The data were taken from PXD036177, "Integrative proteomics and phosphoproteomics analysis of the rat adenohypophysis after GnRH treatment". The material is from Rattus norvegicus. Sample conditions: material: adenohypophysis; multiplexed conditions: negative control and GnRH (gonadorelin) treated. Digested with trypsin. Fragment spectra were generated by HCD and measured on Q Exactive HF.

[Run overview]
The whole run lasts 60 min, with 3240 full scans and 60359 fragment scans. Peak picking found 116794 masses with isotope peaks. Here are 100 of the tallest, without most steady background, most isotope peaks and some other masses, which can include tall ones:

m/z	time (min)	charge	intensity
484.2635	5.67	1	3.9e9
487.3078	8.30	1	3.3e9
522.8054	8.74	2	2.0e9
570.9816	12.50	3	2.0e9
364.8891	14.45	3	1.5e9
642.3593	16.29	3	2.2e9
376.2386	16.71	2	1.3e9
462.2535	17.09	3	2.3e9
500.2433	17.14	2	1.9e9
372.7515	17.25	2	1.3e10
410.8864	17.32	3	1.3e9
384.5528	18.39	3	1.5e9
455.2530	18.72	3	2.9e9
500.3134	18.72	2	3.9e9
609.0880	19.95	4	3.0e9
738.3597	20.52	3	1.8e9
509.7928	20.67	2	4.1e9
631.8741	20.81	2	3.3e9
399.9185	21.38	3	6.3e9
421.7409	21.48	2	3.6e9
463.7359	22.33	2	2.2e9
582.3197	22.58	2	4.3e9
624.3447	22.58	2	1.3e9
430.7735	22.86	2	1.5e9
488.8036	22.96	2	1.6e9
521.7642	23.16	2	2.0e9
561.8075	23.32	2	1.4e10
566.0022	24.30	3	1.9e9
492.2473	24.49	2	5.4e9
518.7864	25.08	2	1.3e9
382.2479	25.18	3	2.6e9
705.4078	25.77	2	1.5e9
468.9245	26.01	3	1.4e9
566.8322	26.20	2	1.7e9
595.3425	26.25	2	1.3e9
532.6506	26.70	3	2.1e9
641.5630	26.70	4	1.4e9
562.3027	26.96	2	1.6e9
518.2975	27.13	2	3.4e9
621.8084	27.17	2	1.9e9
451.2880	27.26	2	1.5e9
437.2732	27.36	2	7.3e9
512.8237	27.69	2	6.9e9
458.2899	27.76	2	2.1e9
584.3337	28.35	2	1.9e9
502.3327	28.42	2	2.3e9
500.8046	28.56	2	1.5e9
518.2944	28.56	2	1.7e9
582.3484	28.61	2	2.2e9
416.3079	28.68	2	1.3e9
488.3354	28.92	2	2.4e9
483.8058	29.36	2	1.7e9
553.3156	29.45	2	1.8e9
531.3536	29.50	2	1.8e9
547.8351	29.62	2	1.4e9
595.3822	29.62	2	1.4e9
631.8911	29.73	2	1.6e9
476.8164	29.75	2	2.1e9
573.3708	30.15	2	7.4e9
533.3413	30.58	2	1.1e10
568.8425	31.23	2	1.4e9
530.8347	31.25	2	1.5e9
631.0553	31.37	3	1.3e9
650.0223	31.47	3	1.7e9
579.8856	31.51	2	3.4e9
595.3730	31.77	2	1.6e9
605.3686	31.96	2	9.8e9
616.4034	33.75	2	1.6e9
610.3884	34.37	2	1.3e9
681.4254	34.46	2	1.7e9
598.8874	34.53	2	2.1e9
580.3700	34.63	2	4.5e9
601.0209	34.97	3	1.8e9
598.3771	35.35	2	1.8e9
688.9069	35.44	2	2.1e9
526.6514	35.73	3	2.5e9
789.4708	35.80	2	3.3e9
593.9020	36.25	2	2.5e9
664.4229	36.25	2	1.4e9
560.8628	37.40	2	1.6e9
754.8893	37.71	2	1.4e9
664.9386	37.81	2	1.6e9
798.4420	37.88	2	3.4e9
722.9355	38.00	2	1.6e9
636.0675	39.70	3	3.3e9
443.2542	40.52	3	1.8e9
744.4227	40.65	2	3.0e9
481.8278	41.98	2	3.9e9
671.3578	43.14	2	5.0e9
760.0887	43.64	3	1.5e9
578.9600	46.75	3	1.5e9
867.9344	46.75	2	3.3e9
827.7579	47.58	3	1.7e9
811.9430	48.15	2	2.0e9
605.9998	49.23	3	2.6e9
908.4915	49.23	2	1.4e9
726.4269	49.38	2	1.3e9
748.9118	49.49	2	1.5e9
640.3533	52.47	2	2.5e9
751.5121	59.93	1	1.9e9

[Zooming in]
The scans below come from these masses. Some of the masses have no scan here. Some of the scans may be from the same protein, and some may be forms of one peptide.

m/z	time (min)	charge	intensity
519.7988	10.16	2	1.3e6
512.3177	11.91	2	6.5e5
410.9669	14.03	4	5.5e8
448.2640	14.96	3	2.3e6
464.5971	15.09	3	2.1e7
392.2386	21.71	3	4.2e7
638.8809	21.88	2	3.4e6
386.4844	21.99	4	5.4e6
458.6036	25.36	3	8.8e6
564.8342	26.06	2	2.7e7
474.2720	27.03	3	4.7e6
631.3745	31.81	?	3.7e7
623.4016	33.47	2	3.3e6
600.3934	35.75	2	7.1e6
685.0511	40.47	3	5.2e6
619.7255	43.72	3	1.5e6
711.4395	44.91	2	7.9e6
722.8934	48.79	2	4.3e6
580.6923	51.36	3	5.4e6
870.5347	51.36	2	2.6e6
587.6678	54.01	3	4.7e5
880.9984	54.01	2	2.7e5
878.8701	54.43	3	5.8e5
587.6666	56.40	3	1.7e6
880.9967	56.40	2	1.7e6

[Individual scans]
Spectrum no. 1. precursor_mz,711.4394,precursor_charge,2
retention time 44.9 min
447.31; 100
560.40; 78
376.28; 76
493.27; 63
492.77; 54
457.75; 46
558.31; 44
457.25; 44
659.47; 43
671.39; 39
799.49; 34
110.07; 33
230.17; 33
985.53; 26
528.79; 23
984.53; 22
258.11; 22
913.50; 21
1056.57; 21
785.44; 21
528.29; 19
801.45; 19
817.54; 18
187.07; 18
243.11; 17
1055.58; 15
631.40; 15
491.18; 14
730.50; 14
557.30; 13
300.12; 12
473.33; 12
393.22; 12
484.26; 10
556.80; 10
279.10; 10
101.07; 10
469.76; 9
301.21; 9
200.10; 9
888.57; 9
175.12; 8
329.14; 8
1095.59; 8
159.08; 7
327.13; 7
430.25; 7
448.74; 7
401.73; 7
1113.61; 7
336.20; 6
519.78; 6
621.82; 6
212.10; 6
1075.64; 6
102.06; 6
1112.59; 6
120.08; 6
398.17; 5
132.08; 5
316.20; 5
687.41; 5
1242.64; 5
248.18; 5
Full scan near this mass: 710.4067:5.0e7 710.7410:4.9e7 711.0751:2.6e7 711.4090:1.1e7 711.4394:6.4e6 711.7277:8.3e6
Peak labels: 110.07 = H immonium | 230.17 = cleaved tag | 301.21 = b1 | 175.12 = y1 | 102.06 = E immonium
Rank 1: (tmt)-AILLLEHVER, probability 45%
From: Long-chain-fatty-acid--CoA ligase 6 (Acsl6, P33124), if the peptide is right
Probably co-isolated: (tmt)-AEQINQAAGEASAVLAK(tmt) (3+, m/z 710.41): 376.28 = y1 | 430.25 = b2 | 447.31 = y2 | 558.31 = b3 | 560.40 = y3 | 659.47 = y4 | 671.39 = b4 | 730.50 = y5 | 785.44 = b5 | 817.54 = y6 | 888.57 = y7 | 913.50 = b6 | 984.53 = b7 | 1055.58 = b8 | 1112.59 = b9

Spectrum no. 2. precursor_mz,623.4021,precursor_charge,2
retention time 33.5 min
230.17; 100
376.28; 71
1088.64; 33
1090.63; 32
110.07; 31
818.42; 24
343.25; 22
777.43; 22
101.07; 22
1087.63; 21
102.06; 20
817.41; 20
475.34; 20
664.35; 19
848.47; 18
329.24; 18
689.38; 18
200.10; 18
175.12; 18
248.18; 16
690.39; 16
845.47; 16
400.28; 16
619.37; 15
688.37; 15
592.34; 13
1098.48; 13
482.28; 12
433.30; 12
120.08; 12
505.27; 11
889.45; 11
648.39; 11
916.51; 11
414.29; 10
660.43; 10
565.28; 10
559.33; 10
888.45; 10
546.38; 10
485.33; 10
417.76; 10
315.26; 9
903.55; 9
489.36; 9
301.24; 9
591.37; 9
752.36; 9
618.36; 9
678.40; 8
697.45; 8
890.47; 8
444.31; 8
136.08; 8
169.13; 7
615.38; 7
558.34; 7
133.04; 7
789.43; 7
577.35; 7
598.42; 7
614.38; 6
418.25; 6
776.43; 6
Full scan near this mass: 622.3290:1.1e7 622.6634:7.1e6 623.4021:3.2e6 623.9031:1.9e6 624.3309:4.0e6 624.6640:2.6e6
Peak labels: 230.17 = cleaved tag | 376.28 = y1 | 343.25 = b1 | 648.39 = y4 | 414.29 = b2 | 485.33 = b3 | 315.26 = a1 | 903.55 = y7 | 577.35 = y3 | 598.42 = b4
Rank 1: (tmt)-LAAIASNK(tmt), probability 99%
From: Large ribosomal subunit protein uL13m (Mrpl13, F7FDQ1)

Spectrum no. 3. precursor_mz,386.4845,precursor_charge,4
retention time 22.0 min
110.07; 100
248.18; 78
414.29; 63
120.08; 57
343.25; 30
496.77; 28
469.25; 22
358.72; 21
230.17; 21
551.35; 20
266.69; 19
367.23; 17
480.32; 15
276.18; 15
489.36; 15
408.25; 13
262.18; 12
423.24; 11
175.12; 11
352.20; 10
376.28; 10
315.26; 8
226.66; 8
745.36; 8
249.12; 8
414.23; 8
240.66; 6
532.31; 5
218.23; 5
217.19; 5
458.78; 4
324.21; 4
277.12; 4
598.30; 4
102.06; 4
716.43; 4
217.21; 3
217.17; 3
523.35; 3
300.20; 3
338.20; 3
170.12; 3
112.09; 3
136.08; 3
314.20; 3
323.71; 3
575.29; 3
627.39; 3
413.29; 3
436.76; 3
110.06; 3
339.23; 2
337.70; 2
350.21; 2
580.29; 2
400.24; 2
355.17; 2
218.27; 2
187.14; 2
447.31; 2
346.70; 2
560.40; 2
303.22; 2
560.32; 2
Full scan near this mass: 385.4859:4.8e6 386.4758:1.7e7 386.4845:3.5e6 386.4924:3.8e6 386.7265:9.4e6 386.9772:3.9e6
Peak labels: 110.07 = H immonium | 120.08 = F immonium | 230.17 = cleaved tag | 266.69 = y2^2 | 367.23 = b1 | 480.32 = b2 | 408.25 = y5^2 | 175.12 = y1 | 240.66 = b2^2 | 532.31 = y7^2 | 458.78 = y6^2 | 324.21 = y3^2 | 112.09 = R-17 immonium | 314.20 = b3^2 | 627.39 = b3 | 339.23 = a1
Rank 1: (tmt)-HLFTPADK(tmt)R, probability 99%
From: DIS3 homolog, exosome endoribonuclease and 3'-5' exoribonuclease (Dis3, F7EPZ4)

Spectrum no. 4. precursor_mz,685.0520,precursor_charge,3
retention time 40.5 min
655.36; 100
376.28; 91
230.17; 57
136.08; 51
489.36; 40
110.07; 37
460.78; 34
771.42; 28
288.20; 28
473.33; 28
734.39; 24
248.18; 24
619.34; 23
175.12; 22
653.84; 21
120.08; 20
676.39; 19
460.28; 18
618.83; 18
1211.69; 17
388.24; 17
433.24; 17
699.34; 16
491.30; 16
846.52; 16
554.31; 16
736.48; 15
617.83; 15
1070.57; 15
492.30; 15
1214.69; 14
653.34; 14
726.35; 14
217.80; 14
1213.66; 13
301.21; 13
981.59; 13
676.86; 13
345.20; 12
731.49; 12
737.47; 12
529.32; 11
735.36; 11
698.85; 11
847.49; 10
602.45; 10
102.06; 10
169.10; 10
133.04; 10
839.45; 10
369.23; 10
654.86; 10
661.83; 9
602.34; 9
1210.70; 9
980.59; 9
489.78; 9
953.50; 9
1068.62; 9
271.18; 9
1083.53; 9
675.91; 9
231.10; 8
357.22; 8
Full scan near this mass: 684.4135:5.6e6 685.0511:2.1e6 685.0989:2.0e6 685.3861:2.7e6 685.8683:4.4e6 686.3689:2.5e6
Peak labels: 376.28 = y1 | 230.17 = cleaved tag | 489.36 = y2 | 110.07 = H immonium | 771.42 = b5 | 846.52 = y5 | 1070.57 = b8 | 492.30 = y6^2 | 726.35 = b11^2 | 301.21 = b1 | 731.49 = y4 | 602.45 = y3 | 102.06 = E immonium | 839.45 = b13^2 | 661.83 = b10^2
Rank 1: (tmt)-ANLQDIGEHDELLK(tmt), probability 99%
From: Nitric oxide synthase 1 (Nos1, P29476)

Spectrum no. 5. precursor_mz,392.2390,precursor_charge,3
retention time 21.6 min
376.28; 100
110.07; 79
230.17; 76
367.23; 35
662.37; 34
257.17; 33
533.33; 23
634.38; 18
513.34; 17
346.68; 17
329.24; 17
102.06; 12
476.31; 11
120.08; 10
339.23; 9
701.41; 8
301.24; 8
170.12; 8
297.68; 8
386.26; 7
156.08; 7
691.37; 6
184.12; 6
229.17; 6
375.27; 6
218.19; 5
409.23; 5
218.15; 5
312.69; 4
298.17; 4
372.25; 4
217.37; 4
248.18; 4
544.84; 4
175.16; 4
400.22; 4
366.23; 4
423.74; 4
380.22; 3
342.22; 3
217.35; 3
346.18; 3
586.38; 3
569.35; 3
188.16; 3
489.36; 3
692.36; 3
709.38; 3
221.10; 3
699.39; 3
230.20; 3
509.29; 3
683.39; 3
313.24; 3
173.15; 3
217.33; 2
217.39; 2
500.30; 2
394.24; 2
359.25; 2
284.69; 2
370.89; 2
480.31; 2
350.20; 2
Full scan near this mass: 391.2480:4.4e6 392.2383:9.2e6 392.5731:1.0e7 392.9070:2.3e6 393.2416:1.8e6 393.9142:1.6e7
Peak labels: none
Rank 1: unknown

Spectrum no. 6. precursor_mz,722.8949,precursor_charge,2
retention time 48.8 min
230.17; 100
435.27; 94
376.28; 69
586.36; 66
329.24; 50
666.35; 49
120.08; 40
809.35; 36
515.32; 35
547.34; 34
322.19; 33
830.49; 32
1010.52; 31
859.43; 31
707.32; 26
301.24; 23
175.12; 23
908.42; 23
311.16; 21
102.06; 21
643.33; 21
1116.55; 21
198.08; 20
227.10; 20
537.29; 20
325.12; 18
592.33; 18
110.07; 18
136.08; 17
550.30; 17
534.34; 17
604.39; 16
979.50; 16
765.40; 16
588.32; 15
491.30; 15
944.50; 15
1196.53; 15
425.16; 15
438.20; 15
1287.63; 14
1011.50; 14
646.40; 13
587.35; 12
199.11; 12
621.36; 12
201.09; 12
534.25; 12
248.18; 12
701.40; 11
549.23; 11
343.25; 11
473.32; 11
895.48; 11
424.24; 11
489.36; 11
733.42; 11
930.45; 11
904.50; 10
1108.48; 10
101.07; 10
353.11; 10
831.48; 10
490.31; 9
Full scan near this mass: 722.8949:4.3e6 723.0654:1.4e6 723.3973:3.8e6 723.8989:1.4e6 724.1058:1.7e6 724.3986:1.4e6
Peak labels: 230.17 = cleaved tag | 435.27 = y3 | 586.36 = b3 | 329.24 = b1 | 120.08 = F immonium | 515.32 = b2 | 1010.52 = b7 | 859.43 = y7 | 301.24 = a1 | 1116.55 = y9 | 550.30 = y4 | 895.48 = b6
Rank 1: (tmt)-VWAPPDDFRI, probability 98%
From: Large ribosomal subunit protein uL13m (Mrpl13, F7FDQ1)

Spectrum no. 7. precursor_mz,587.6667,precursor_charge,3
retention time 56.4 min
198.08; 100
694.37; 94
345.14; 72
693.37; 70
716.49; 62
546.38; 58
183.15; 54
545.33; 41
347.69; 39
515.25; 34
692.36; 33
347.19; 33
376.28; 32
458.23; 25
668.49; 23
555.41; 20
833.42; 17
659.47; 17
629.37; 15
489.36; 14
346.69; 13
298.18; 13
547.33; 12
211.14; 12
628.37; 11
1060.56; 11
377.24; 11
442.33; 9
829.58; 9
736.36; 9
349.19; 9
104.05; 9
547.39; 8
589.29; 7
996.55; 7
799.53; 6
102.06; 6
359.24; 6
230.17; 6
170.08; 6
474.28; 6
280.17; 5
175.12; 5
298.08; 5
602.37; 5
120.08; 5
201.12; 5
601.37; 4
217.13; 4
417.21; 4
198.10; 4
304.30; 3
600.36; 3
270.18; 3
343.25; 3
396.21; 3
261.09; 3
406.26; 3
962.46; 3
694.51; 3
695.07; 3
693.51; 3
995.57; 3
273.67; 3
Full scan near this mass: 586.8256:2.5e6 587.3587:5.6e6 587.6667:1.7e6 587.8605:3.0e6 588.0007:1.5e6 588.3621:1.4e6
Peak labels: 668.49 = b4 | 555.41 = b3 | 833.42 = y7 | 442.33 = b2 | 736.36 = y6 | 104.05 = M immonium | 589.29 = y5 | 799.53 = b5 | 102.06 = E immonium | 359.24 = y3 | 230.17 = cleaved tag | 175.12 = y1 | 120.08 = F immonium | 417.21 = y7^2 | 343.25 = b1 | 962.46 = y8
Rank 1: (tmt)-LVILMEPFDDALR, probability 90%
From: Long-chain-fatty-acid--CoA ligase 6 (Acsl6, P33124)

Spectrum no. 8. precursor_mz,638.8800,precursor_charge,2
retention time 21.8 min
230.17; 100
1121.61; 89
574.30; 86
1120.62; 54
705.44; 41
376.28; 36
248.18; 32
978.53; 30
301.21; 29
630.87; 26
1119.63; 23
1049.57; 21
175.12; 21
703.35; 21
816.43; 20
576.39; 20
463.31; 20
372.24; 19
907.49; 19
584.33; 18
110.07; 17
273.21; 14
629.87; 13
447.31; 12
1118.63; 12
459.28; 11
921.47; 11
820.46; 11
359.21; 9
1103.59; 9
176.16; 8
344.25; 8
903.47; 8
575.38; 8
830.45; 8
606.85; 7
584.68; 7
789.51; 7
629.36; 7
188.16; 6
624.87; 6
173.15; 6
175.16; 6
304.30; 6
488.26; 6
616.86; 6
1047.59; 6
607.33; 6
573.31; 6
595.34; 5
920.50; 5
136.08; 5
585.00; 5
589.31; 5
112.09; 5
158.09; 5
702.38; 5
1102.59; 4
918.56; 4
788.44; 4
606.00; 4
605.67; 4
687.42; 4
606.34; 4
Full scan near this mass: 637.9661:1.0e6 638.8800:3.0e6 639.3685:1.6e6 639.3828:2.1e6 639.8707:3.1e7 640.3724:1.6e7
Peak labels: 230.17 = cleaved tag | 376.28 = y1 | 629.87 = prec-18^2 | 447.31 = y2 | 359.21 = b1 | 575.38 = y3 | 830.45 = b5 | 789.51 = y5 | 488.26 = b2 | 589.31 = b3 | 702.38 = b4 | 918.56 = y6
Rank 1: (tmt)-EETLQAK(tmt), probability 90%
From: Nitric oxide synthase 1 (Nos1, P29476)
Probably co-isolated: (tmt)-AASDELSK(tmt) (2+, m/z 639.87): 372.24 = b2 | 459.28 = b3 | 463.31 = y2 | 576.39 = y3 | 703.35 = b5 | 705.44 = y4 | 816.43 = b6 | 820.46 = y5 | 903.47 = b7 | 907.49 = y6 | 978.53 = y7

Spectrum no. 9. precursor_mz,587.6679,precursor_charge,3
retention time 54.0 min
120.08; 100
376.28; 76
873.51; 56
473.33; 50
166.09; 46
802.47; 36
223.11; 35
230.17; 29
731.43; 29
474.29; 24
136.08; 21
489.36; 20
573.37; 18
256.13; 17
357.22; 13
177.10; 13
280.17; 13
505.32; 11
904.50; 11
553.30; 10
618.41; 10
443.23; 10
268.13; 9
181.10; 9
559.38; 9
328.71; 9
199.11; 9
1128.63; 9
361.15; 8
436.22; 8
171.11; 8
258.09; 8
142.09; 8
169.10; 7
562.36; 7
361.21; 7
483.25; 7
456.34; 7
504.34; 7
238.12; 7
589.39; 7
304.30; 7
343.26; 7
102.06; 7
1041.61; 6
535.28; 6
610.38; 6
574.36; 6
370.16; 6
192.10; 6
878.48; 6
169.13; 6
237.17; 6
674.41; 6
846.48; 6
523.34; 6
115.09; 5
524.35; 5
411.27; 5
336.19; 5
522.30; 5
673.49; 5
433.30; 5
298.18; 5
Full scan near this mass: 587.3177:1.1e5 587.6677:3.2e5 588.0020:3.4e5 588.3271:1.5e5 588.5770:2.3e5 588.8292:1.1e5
Peak labels: 120.08 = F immonium | 873.51 = b7 | 166.09 = y1 | 802.47 = b6 | 223.11 = y2 | 230.17 = cleaved tag | 731.43 = b5 | 474.29 = b2 | 573.37 = b3 | 256.13 = int(PAS) | 280.17 = int(PTV-18) | 553.30 = int(PASPTV) | 181.10 = int(PT-18) | 199.11 = int(PT) | 1128.63 = b10 | 171.11 = int(LG) | 169.10 = int(AP) | 361.21 = b1 | 238.12 = int(PAS-18) | 1041.61 = b9 | 674.41 = b4 | 336.19 = y3 | 298.18 = int(PTV)
Rank 1: (tmt)-MIVTGAAPASPTVLGF, probability 99%
From: Long-chain-fatty-acid--CoA ligase 6 (Acsl6, P33124)

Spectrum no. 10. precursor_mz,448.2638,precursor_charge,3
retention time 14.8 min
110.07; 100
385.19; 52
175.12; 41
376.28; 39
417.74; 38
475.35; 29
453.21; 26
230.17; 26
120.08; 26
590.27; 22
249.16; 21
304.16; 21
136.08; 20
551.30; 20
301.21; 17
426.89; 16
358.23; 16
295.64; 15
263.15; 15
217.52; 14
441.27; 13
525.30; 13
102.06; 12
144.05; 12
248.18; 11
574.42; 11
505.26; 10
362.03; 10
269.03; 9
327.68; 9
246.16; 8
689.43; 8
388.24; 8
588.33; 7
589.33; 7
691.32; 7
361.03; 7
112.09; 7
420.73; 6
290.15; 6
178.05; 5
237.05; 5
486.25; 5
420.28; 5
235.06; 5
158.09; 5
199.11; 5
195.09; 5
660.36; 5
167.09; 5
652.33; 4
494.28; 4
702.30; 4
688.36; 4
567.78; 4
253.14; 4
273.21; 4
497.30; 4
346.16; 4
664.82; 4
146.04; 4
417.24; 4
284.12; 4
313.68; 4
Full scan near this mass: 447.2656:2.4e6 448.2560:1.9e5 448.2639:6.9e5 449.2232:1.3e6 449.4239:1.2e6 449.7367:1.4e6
Peak labels: 110.07 = H immonium | 385.19 = b5^2 | 376.28 = y1 | 475.35 = y2 | 230.17 = cleaved tag | 301.21 = b1 | 263.15 = b3^2 | 525.30 = b3 | 102.06 = E immonium | 574.42 = y3 | 327.68 = b4^2 | 388.24 = b2 | 273.21 = a1 | 497.30 = a3
Rank 1: (tmt)-ASHEDVVK(tmt), probability 99%
From: Regulator of G-protein signaling 12 (Rgs12, O08774)

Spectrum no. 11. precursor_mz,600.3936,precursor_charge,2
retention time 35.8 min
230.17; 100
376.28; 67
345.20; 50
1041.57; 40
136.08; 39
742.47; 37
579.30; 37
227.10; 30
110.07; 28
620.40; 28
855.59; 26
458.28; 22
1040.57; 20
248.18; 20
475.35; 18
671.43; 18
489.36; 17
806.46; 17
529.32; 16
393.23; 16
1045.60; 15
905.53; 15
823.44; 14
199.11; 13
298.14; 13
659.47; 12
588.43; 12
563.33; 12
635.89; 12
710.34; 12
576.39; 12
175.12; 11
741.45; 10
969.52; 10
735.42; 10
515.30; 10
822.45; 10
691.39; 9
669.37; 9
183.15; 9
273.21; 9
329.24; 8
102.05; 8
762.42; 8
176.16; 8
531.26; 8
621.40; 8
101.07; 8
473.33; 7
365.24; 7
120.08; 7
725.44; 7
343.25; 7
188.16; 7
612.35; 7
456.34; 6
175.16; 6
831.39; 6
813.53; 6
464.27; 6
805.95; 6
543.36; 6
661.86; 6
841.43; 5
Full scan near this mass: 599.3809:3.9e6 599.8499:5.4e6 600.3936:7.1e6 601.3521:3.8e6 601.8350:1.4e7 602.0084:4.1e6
Peak labels: 230.17 = cleaved tag | 376.28 = y1 | 345.20 = b1 | 855.59 = y6 | 475.35 = y2 | 659.47 = y4 | 588.43 = y3 | 725.44 = b5 | 612.35 = b4
Rank 1: (tmt)-DPVAIVK(tmt), probability 95%
From: Large ribosomal subunit protein uL13m (Mrpl13, F7FDQ1)

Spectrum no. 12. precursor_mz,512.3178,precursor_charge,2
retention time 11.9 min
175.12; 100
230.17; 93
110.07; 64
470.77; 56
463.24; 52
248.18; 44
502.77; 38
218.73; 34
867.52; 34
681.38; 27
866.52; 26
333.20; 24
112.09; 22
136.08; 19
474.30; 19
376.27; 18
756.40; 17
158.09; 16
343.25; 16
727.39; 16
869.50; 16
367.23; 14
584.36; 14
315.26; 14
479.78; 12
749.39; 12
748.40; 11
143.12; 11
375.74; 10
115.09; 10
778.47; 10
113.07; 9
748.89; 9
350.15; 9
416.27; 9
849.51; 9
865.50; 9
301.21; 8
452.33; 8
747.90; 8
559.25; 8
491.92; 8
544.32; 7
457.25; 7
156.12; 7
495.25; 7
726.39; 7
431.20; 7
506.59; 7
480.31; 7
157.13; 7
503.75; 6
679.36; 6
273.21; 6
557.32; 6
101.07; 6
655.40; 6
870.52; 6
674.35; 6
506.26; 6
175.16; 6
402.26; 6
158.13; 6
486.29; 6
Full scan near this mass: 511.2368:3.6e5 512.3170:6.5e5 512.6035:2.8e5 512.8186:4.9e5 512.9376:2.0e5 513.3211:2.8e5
Peak labels: 175.12 = y1 | 230.17 = cleaved tag | 110.07 = H immonium | 681.38 = y6 | 333.20 = b4^2 | 112.09 = R-17 immonium | 158.09 = y1-17 | 343.25 = b1 | 315.26 = a1 | 778.47 = b5 | 416.27 = y4 | 849.51 = b6 | 544.32 = y5 | 480.31 = b2 | 101.07 = Q immonium
Rank 1: (tmt)-IHQGIAR, probability 75%
From: Regulator of G-protein signaling 12 (Rgs12, O08774), if the peptide is right

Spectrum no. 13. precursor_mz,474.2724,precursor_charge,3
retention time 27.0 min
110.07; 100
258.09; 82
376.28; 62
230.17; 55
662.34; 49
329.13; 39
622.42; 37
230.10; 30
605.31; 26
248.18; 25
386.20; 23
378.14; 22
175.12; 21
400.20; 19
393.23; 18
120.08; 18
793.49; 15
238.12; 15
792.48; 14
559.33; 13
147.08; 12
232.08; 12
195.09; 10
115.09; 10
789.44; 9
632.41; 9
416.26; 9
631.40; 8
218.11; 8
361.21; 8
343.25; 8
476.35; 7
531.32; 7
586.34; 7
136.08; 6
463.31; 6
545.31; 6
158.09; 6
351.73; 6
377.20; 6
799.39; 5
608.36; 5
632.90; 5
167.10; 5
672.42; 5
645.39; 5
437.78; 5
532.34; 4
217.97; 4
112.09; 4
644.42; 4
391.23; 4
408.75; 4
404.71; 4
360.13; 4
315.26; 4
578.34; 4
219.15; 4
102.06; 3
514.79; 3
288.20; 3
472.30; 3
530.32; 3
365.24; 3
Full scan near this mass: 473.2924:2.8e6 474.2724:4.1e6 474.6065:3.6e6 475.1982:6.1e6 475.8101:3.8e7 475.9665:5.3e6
Peak labels: 110.07 = H immonium | 376.28 = y1 | 230.17 = cleaved tag | 662.34 = b4 | 622.42 = y3 | 605.31 = b3 | 400.20 = b5^2 | 393.23 = b1 | 120.08 = F immonium | 136.08 = Y immonium | 799.39 = b5 | 408.75 = y5^2 | 514.79 = y7^2 | 365.24 = a1
Rank 1: (tmt)-YPN(deam)GHFVK(tmt), probability 90%
From: DIS3 homolog, exosome endoribonuclease and 3'-5' exoribonuclease (Dis3, F7EPZ4)

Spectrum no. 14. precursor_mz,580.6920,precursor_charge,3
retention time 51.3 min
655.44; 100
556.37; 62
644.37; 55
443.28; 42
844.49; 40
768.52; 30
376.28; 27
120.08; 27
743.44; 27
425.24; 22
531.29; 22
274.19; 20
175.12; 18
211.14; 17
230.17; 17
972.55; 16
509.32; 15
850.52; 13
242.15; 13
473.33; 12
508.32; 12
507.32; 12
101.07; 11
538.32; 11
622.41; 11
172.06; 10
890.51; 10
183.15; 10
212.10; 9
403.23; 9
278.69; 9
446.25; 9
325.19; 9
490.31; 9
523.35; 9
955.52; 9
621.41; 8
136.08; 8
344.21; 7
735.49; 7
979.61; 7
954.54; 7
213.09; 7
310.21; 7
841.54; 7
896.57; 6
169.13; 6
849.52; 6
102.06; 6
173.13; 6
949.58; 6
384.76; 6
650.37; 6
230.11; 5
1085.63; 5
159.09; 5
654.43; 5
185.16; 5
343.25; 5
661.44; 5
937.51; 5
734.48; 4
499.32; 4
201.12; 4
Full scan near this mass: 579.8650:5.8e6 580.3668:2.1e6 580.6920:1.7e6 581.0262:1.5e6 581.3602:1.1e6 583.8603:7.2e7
Peak labels: 655.44 = b4 | 556.37 = b3 | 644.37 = y5 | 443.28 = b2 | 844.49 = y7 | 768.52 = b5 | 743.44 = y6 | 531.29 = y4 | 274.19 = y2 | 175.12 = y1 | 230.17 = cleaved tag | 972.55 = y8 | 242.15 = int(LQ) | 101.07 = Q immonium | 212.10 = int(QT-18) | 403.23 = y3 | 955.52 = y8-17 | 344.21 = b1 | 979.61 = b7-18 | 954.54 = y8-18 | 896.57 = b6 | 102.06 = E immonium | 173.13 = int(TV-28) | 230.11 = int(QT) | 1085.63 = y9 | 201.12 = int(TV)
Rank 1: (tmt)-NVIVLQTVLQEVR, probability 99%
From: DIS3 homolog, exosome endoribonuclease and 3'-5' exoribonuclease (Dis3, F7EPZ4)

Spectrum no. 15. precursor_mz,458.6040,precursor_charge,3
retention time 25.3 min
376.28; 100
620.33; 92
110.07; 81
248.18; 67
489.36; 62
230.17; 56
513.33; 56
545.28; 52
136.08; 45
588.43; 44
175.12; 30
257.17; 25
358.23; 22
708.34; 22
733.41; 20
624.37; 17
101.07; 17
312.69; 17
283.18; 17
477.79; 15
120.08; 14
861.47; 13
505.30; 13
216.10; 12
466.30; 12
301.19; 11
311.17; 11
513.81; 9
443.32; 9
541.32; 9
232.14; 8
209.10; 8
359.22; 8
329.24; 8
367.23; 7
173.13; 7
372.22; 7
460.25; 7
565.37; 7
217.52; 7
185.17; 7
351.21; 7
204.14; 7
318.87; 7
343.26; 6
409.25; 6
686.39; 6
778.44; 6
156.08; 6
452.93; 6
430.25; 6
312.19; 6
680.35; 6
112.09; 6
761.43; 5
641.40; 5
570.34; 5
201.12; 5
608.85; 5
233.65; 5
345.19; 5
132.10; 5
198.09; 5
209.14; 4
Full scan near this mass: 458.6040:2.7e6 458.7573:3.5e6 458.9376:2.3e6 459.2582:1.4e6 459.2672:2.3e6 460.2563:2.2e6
Peak labels: 376.28 = y1 | 620.33 = b3 | 110.07 = H immonium | 230.17 = cleaved tag | 513.33 = y2 | 257.17 = y2^2 | 358.23 = b1 | 733.41 = b4 | 624.37 = y3-17 | 101.07 = Q immonium | 312.69 = y3-17^2 | 120.08 = F immonium | 861.47 = b5 | 505.30 = b2 | 452.93 = prec-17^3 | 641.40 = y3
Rank 1: (tmt)-QFDIQHK(tmt), probability 99%
From: Nitric oxide synthase 1 (Nos1, P29476)

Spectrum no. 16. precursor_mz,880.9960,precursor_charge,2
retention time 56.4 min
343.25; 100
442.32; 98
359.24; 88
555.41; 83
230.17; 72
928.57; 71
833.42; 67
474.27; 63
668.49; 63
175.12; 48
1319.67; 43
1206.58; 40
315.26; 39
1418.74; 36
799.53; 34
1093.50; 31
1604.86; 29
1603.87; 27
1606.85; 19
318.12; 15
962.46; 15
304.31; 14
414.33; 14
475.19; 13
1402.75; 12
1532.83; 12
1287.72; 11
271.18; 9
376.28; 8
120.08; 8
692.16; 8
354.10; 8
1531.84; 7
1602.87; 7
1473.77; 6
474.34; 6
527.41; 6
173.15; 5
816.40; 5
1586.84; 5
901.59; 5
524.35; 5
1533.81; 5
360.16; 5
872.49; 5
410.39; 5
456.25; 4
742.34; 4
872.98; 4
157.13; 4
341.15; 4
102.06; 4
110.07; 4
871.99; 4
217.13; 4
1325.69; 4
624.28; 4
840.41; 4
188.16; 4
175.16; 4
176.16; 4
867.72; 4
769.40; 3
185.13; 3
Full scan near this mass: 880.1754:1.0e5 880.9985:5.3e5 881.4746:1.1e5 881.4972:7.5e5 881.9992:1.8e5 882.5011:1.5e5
The same neutral mass as scan 7, at another charge and at about the same time. The peaks in common include scan 7's b2, b3, b4, b5, y1, y3, y7 and y8.
Peak labels: 343.25 = b1 | 442.32 = b2 | 359.24 = y3 | 555.41 = b3 | 230.17 = cleaved tag | 928.57 = b6 | 833.42 = y7 | 474.27 = y4 | 668.49 = b4 | 175.12 = y1 | 1319.67 = y11 | 1206.58 = y10 | 315.26 = a1 | 1418.74 = y12 | 799.53 = b5 | 1093.50 = y9 | 962.46 = y8 | 414.33 = a2 | 475.19 = int(PFDD) | 1402.75 = b10 | 1287.72 = b9 | 271.18 = y2-17 | 120.08 = F immonium | 1473.77 = b11 | 527.41 = a3 | 816.40 = y7-17 | 360.16 = int(PFD) | 872.49 = prec-17^2 | 456.25 = y4-18 | 157.13 = int(AL-28) | 102.06 = E immonium | 871.99 = prec-18^2 | 185.13 = int(AL)
Rank 1: (tmt)-LVILMEPFDDALR, probability 99%
From: Long-chain-fatty-acid--CoA ligase 6 (Acsl6, P33124)

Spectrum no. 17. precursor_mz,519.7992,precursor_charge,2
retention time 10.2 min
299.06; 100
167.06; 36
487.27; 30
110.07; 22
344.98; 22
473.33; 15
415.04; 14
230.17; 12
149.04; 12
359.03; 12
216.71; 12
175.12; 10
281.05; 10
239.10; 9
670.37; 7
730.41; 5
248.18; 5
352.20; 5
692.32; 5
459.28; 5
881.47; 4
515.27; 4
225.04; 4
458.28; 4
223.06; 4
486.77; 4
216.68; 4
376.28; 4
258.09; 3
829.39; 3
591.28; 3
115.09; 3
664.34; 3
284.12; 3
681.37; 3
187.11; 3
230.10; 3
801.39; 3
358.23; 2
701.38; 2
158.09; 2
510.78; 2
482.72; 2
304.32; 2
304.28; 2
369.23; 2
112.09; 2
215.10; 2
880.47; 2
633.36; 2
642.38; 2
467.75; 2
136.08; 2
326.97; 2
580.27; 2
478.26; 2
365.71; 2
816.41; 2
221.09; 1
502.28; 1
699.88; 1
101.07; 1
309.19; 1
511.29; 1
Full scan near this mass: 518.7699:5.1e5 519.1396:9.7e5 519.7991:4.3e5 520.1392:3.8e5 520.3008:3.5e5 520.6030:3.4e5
Peak labels: 230.17 = cleaved tag | 175.12 = y1 | 670.37 = b5 | 352.20 = y3-17 | 664.34 = y7-17 | 681.37 = y7 | 358.23 = b1 | 158.09 = y1-17 | 369.23 = y3 | 112.09 = R-17 immonium | 642.38 = a5 | 502.28 = b3 | 101.07 = Q immonium | 511.29 = prec-17^2
Rank 1: (tmt)-QSGPAPPR, probability 30%
From: Regulator of G-protein signaling 12 (Rgs12, O08774), if the peptide is right
Probably co-isolated: (tmt)-SC(cam)NTHPC(cam)PK(tmt) (3+, m/z 520.27): 376.28 = y1 | 473.33 = y2 | 591.28 = b3 | 633.36 = y3 | 692.32 = b4 | 730.41 = y4

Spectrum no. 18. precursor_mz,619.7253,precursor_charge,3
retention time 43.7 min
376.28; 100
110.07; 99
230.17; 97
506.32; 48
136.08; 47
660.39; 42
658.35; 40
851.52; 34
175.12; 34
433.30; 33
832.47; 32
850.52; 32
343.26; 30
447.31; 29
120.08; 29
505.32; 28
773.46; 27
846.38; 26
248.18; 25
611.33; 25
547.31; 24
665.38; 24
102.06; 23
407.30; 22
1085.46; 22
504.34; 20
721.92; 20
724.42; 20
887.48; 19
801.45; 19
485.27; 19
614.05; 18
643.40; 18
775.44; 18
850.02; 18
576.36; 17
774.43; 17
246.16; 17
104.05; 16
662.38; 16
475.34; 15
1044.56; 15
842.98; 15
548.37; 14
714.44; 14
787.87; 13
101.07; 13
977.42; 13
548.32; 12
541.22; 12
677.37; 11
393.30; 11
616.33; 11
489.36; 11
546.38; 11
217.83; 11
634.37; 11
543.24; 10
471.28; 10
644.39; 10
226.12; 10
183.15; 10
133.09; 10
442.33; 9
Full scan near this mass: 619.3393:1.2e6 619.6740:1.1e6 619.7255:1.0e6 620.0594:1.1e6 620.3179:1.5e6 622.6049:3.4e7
Peak labels: 376.28 = y1 | 230.17 = cleaved tag | 343.26 = b1 | 447.31 = y2 | 102.06 = E immonium | 407.30 = b3^2 | 614.05 = prec-17^3 | 576.36 = y3 | 1044.56 = y7 | 548.37 = b6^2
Rank 1: (tmt)-LK(tmt)LPANWEAK(tmt), probability 99%
From: Pre-mRNA-splicing factor SYF2 (Syf2, Q4QRB2)

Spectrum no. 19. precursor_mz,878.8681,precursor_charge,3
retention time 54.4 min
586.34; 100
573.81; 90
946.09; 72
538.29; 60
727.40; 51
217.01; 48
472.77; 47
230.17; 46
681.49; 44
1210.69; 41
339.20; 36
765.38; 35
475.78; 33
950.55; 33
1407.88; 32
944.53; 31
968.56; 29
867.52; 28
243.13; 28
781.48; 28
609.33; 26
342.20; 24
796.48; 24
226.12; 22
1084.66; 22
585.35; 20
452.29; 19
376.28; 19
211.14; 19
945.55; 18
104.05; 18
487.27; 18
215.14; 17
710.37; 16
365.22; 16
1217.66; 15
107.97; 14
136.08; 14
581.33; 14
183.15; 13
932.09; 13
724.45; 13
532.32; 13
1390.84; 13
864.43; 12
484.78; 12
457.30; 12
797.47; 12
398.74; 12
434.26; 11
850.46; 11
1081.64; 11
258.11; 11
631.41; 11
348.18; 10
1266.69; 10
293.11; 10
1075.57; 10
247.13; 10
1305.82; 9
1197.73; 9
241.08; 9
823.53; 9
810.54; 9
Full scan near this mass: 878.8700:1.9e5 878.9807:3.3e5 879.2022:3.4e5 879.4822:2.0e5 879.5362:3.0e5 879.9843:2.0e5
Peak labels: none
Rank 1: unassigned

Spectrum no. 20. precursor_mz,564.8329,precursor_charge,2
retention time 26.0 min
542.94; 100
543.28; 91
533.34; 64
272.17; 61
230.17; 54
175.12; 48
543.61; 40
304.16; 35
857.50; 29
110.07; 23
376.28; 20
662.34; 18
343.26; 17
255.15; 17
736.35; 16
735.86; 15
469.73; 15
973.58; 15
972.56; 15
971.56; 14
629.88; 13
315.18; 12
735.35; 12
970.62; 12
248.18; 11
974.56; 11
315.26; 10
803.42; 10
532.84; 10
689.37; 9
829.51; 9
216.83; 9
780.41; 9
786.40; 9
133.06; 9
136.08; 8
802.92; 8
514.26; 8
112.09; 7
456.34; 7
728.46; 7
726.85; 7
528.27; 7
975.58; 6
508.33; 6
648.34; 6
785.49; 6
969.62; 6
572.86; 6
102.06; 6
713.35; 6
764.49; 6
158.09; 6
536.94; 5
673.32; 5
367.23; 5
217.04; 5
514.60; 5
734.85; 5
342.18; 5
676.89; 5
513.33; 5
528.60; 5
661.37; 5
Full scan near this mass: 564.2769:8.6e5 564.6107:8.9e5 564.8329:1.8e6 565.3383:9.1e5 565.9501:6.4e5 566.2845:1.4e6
Peak labels: 272.17 = y2 | 230.17 = cleaved tag | 175.12 = y1 | 857.50 = b7 | 343.26 = b1 | 255.15 = y2-17 | 315.26 = a1 | 829.51 = a7 | 112.09 = R-17 immonium | 456.34 = b2 | 102.06 = E immonium | 158.09 = y1-17 | 673.32 = y7
Rank 1: (tmt)-ILSGAGEPR, probability 99%
From: Plasma membrane calcium-transporting ATPase 2 (Atp2b2, P11506)

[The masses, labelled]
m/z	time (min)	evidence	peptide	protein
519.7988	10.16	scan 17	(tmt)-QSGPAPPR (only a guess)	Rgs12, if the peptide is right
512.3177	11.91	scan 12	(tmt)-IHQGIAR (uncertain)	Rgs12, if the peptide is right
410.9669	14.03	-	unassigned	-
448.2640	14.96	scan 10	(tmt)-ASHEDVVK(tmt)	Rgs12
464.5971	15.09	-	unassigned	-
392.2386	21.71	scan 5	unassigned	-
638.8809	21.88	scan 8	(tmt)-EETLQAK(tmt)	Nos1
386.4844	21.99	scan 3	(tmt)-HLFTPADK(tmt)R	Dis3
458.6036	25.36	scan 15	(tmt)-QFDIQHK(tmt)	Nos1
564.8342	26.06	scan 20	(tmt)-ILSGAGEPR	Atp2b2
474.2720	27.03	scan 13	(tmt)-YPN(deam)GHFVK(tmt)	Dis3
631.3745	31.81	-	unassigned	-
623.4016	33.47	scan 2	(tmt)-LAAIASNK(tmt)	Mrpl13
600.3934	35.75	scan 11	(tmt)-DPVAIVK(tmt)	Mrpl13
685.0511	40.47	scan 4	(tmt)-ANLQDIGEHDELLK(tmt)	Nos1
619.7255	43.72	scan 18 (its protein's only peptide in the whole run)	(tmt)-LK(tmt)LPANWEAK(tmt)	Syf2 (rests on one peptide)
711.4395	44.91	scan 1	(tmt)-AILLLEHVER (only a guess)	Acsl6, if the peptide is right
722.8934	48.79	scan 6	(tmt)-VWAPPDDFRI	Mrpl13
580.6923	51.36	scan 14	(tmt)-NVIVLQTVLQEVR	Dis3
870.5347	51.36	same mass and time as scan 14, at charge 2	(tmt)-NVIVLQTVLQEVR	Dis3
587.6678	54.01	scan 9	(tmt)-MIVTGAAPASPTVLGF	Acsl6
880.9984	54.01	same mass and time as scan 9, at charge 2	(tmt)-MIVTGAAPASPTVLGF	Acsl6
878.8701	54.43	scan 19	unassigned	-
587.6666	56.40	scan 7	(tmt)-LVILMEPFDDALR	Acsl6
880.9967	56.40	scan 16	(tmt)-LVILMEPFDDALR	Acsl6

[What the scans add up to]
- Scans 2, 6 and 11: 3 peptides of Large ribosomal subunit protein uL13m (Mrpl13, F7FDQ1). These scans cover residues 31-38, 99-105 and 169-178 of its 178 residues.
- Scans 3, 13 and 14: 3 peptides of DIS3 homolog, exosome endoribonuclease and 3'-5' exoribonuclease (Dis3, F7EPZ4). These scans cover residues 156-168, 439-447 and 479-486 of its 1026 residues.
- Scans 4, 8 and 15: 3 peptides of Nitric oxide synthase 1 (Nos1, P29476). These scans cover residues 189-202, 1264-1270 and 1294-1300 of its 1429 residues.
- Scans 7, 9 and 16: 2 peptides of Long-chain-fatty-acid--CoA ligase 6 (Acsl6, P33124). These scans cover residues 223-235 and 430-445 of its 697 residues. Scan 1 may belong here too.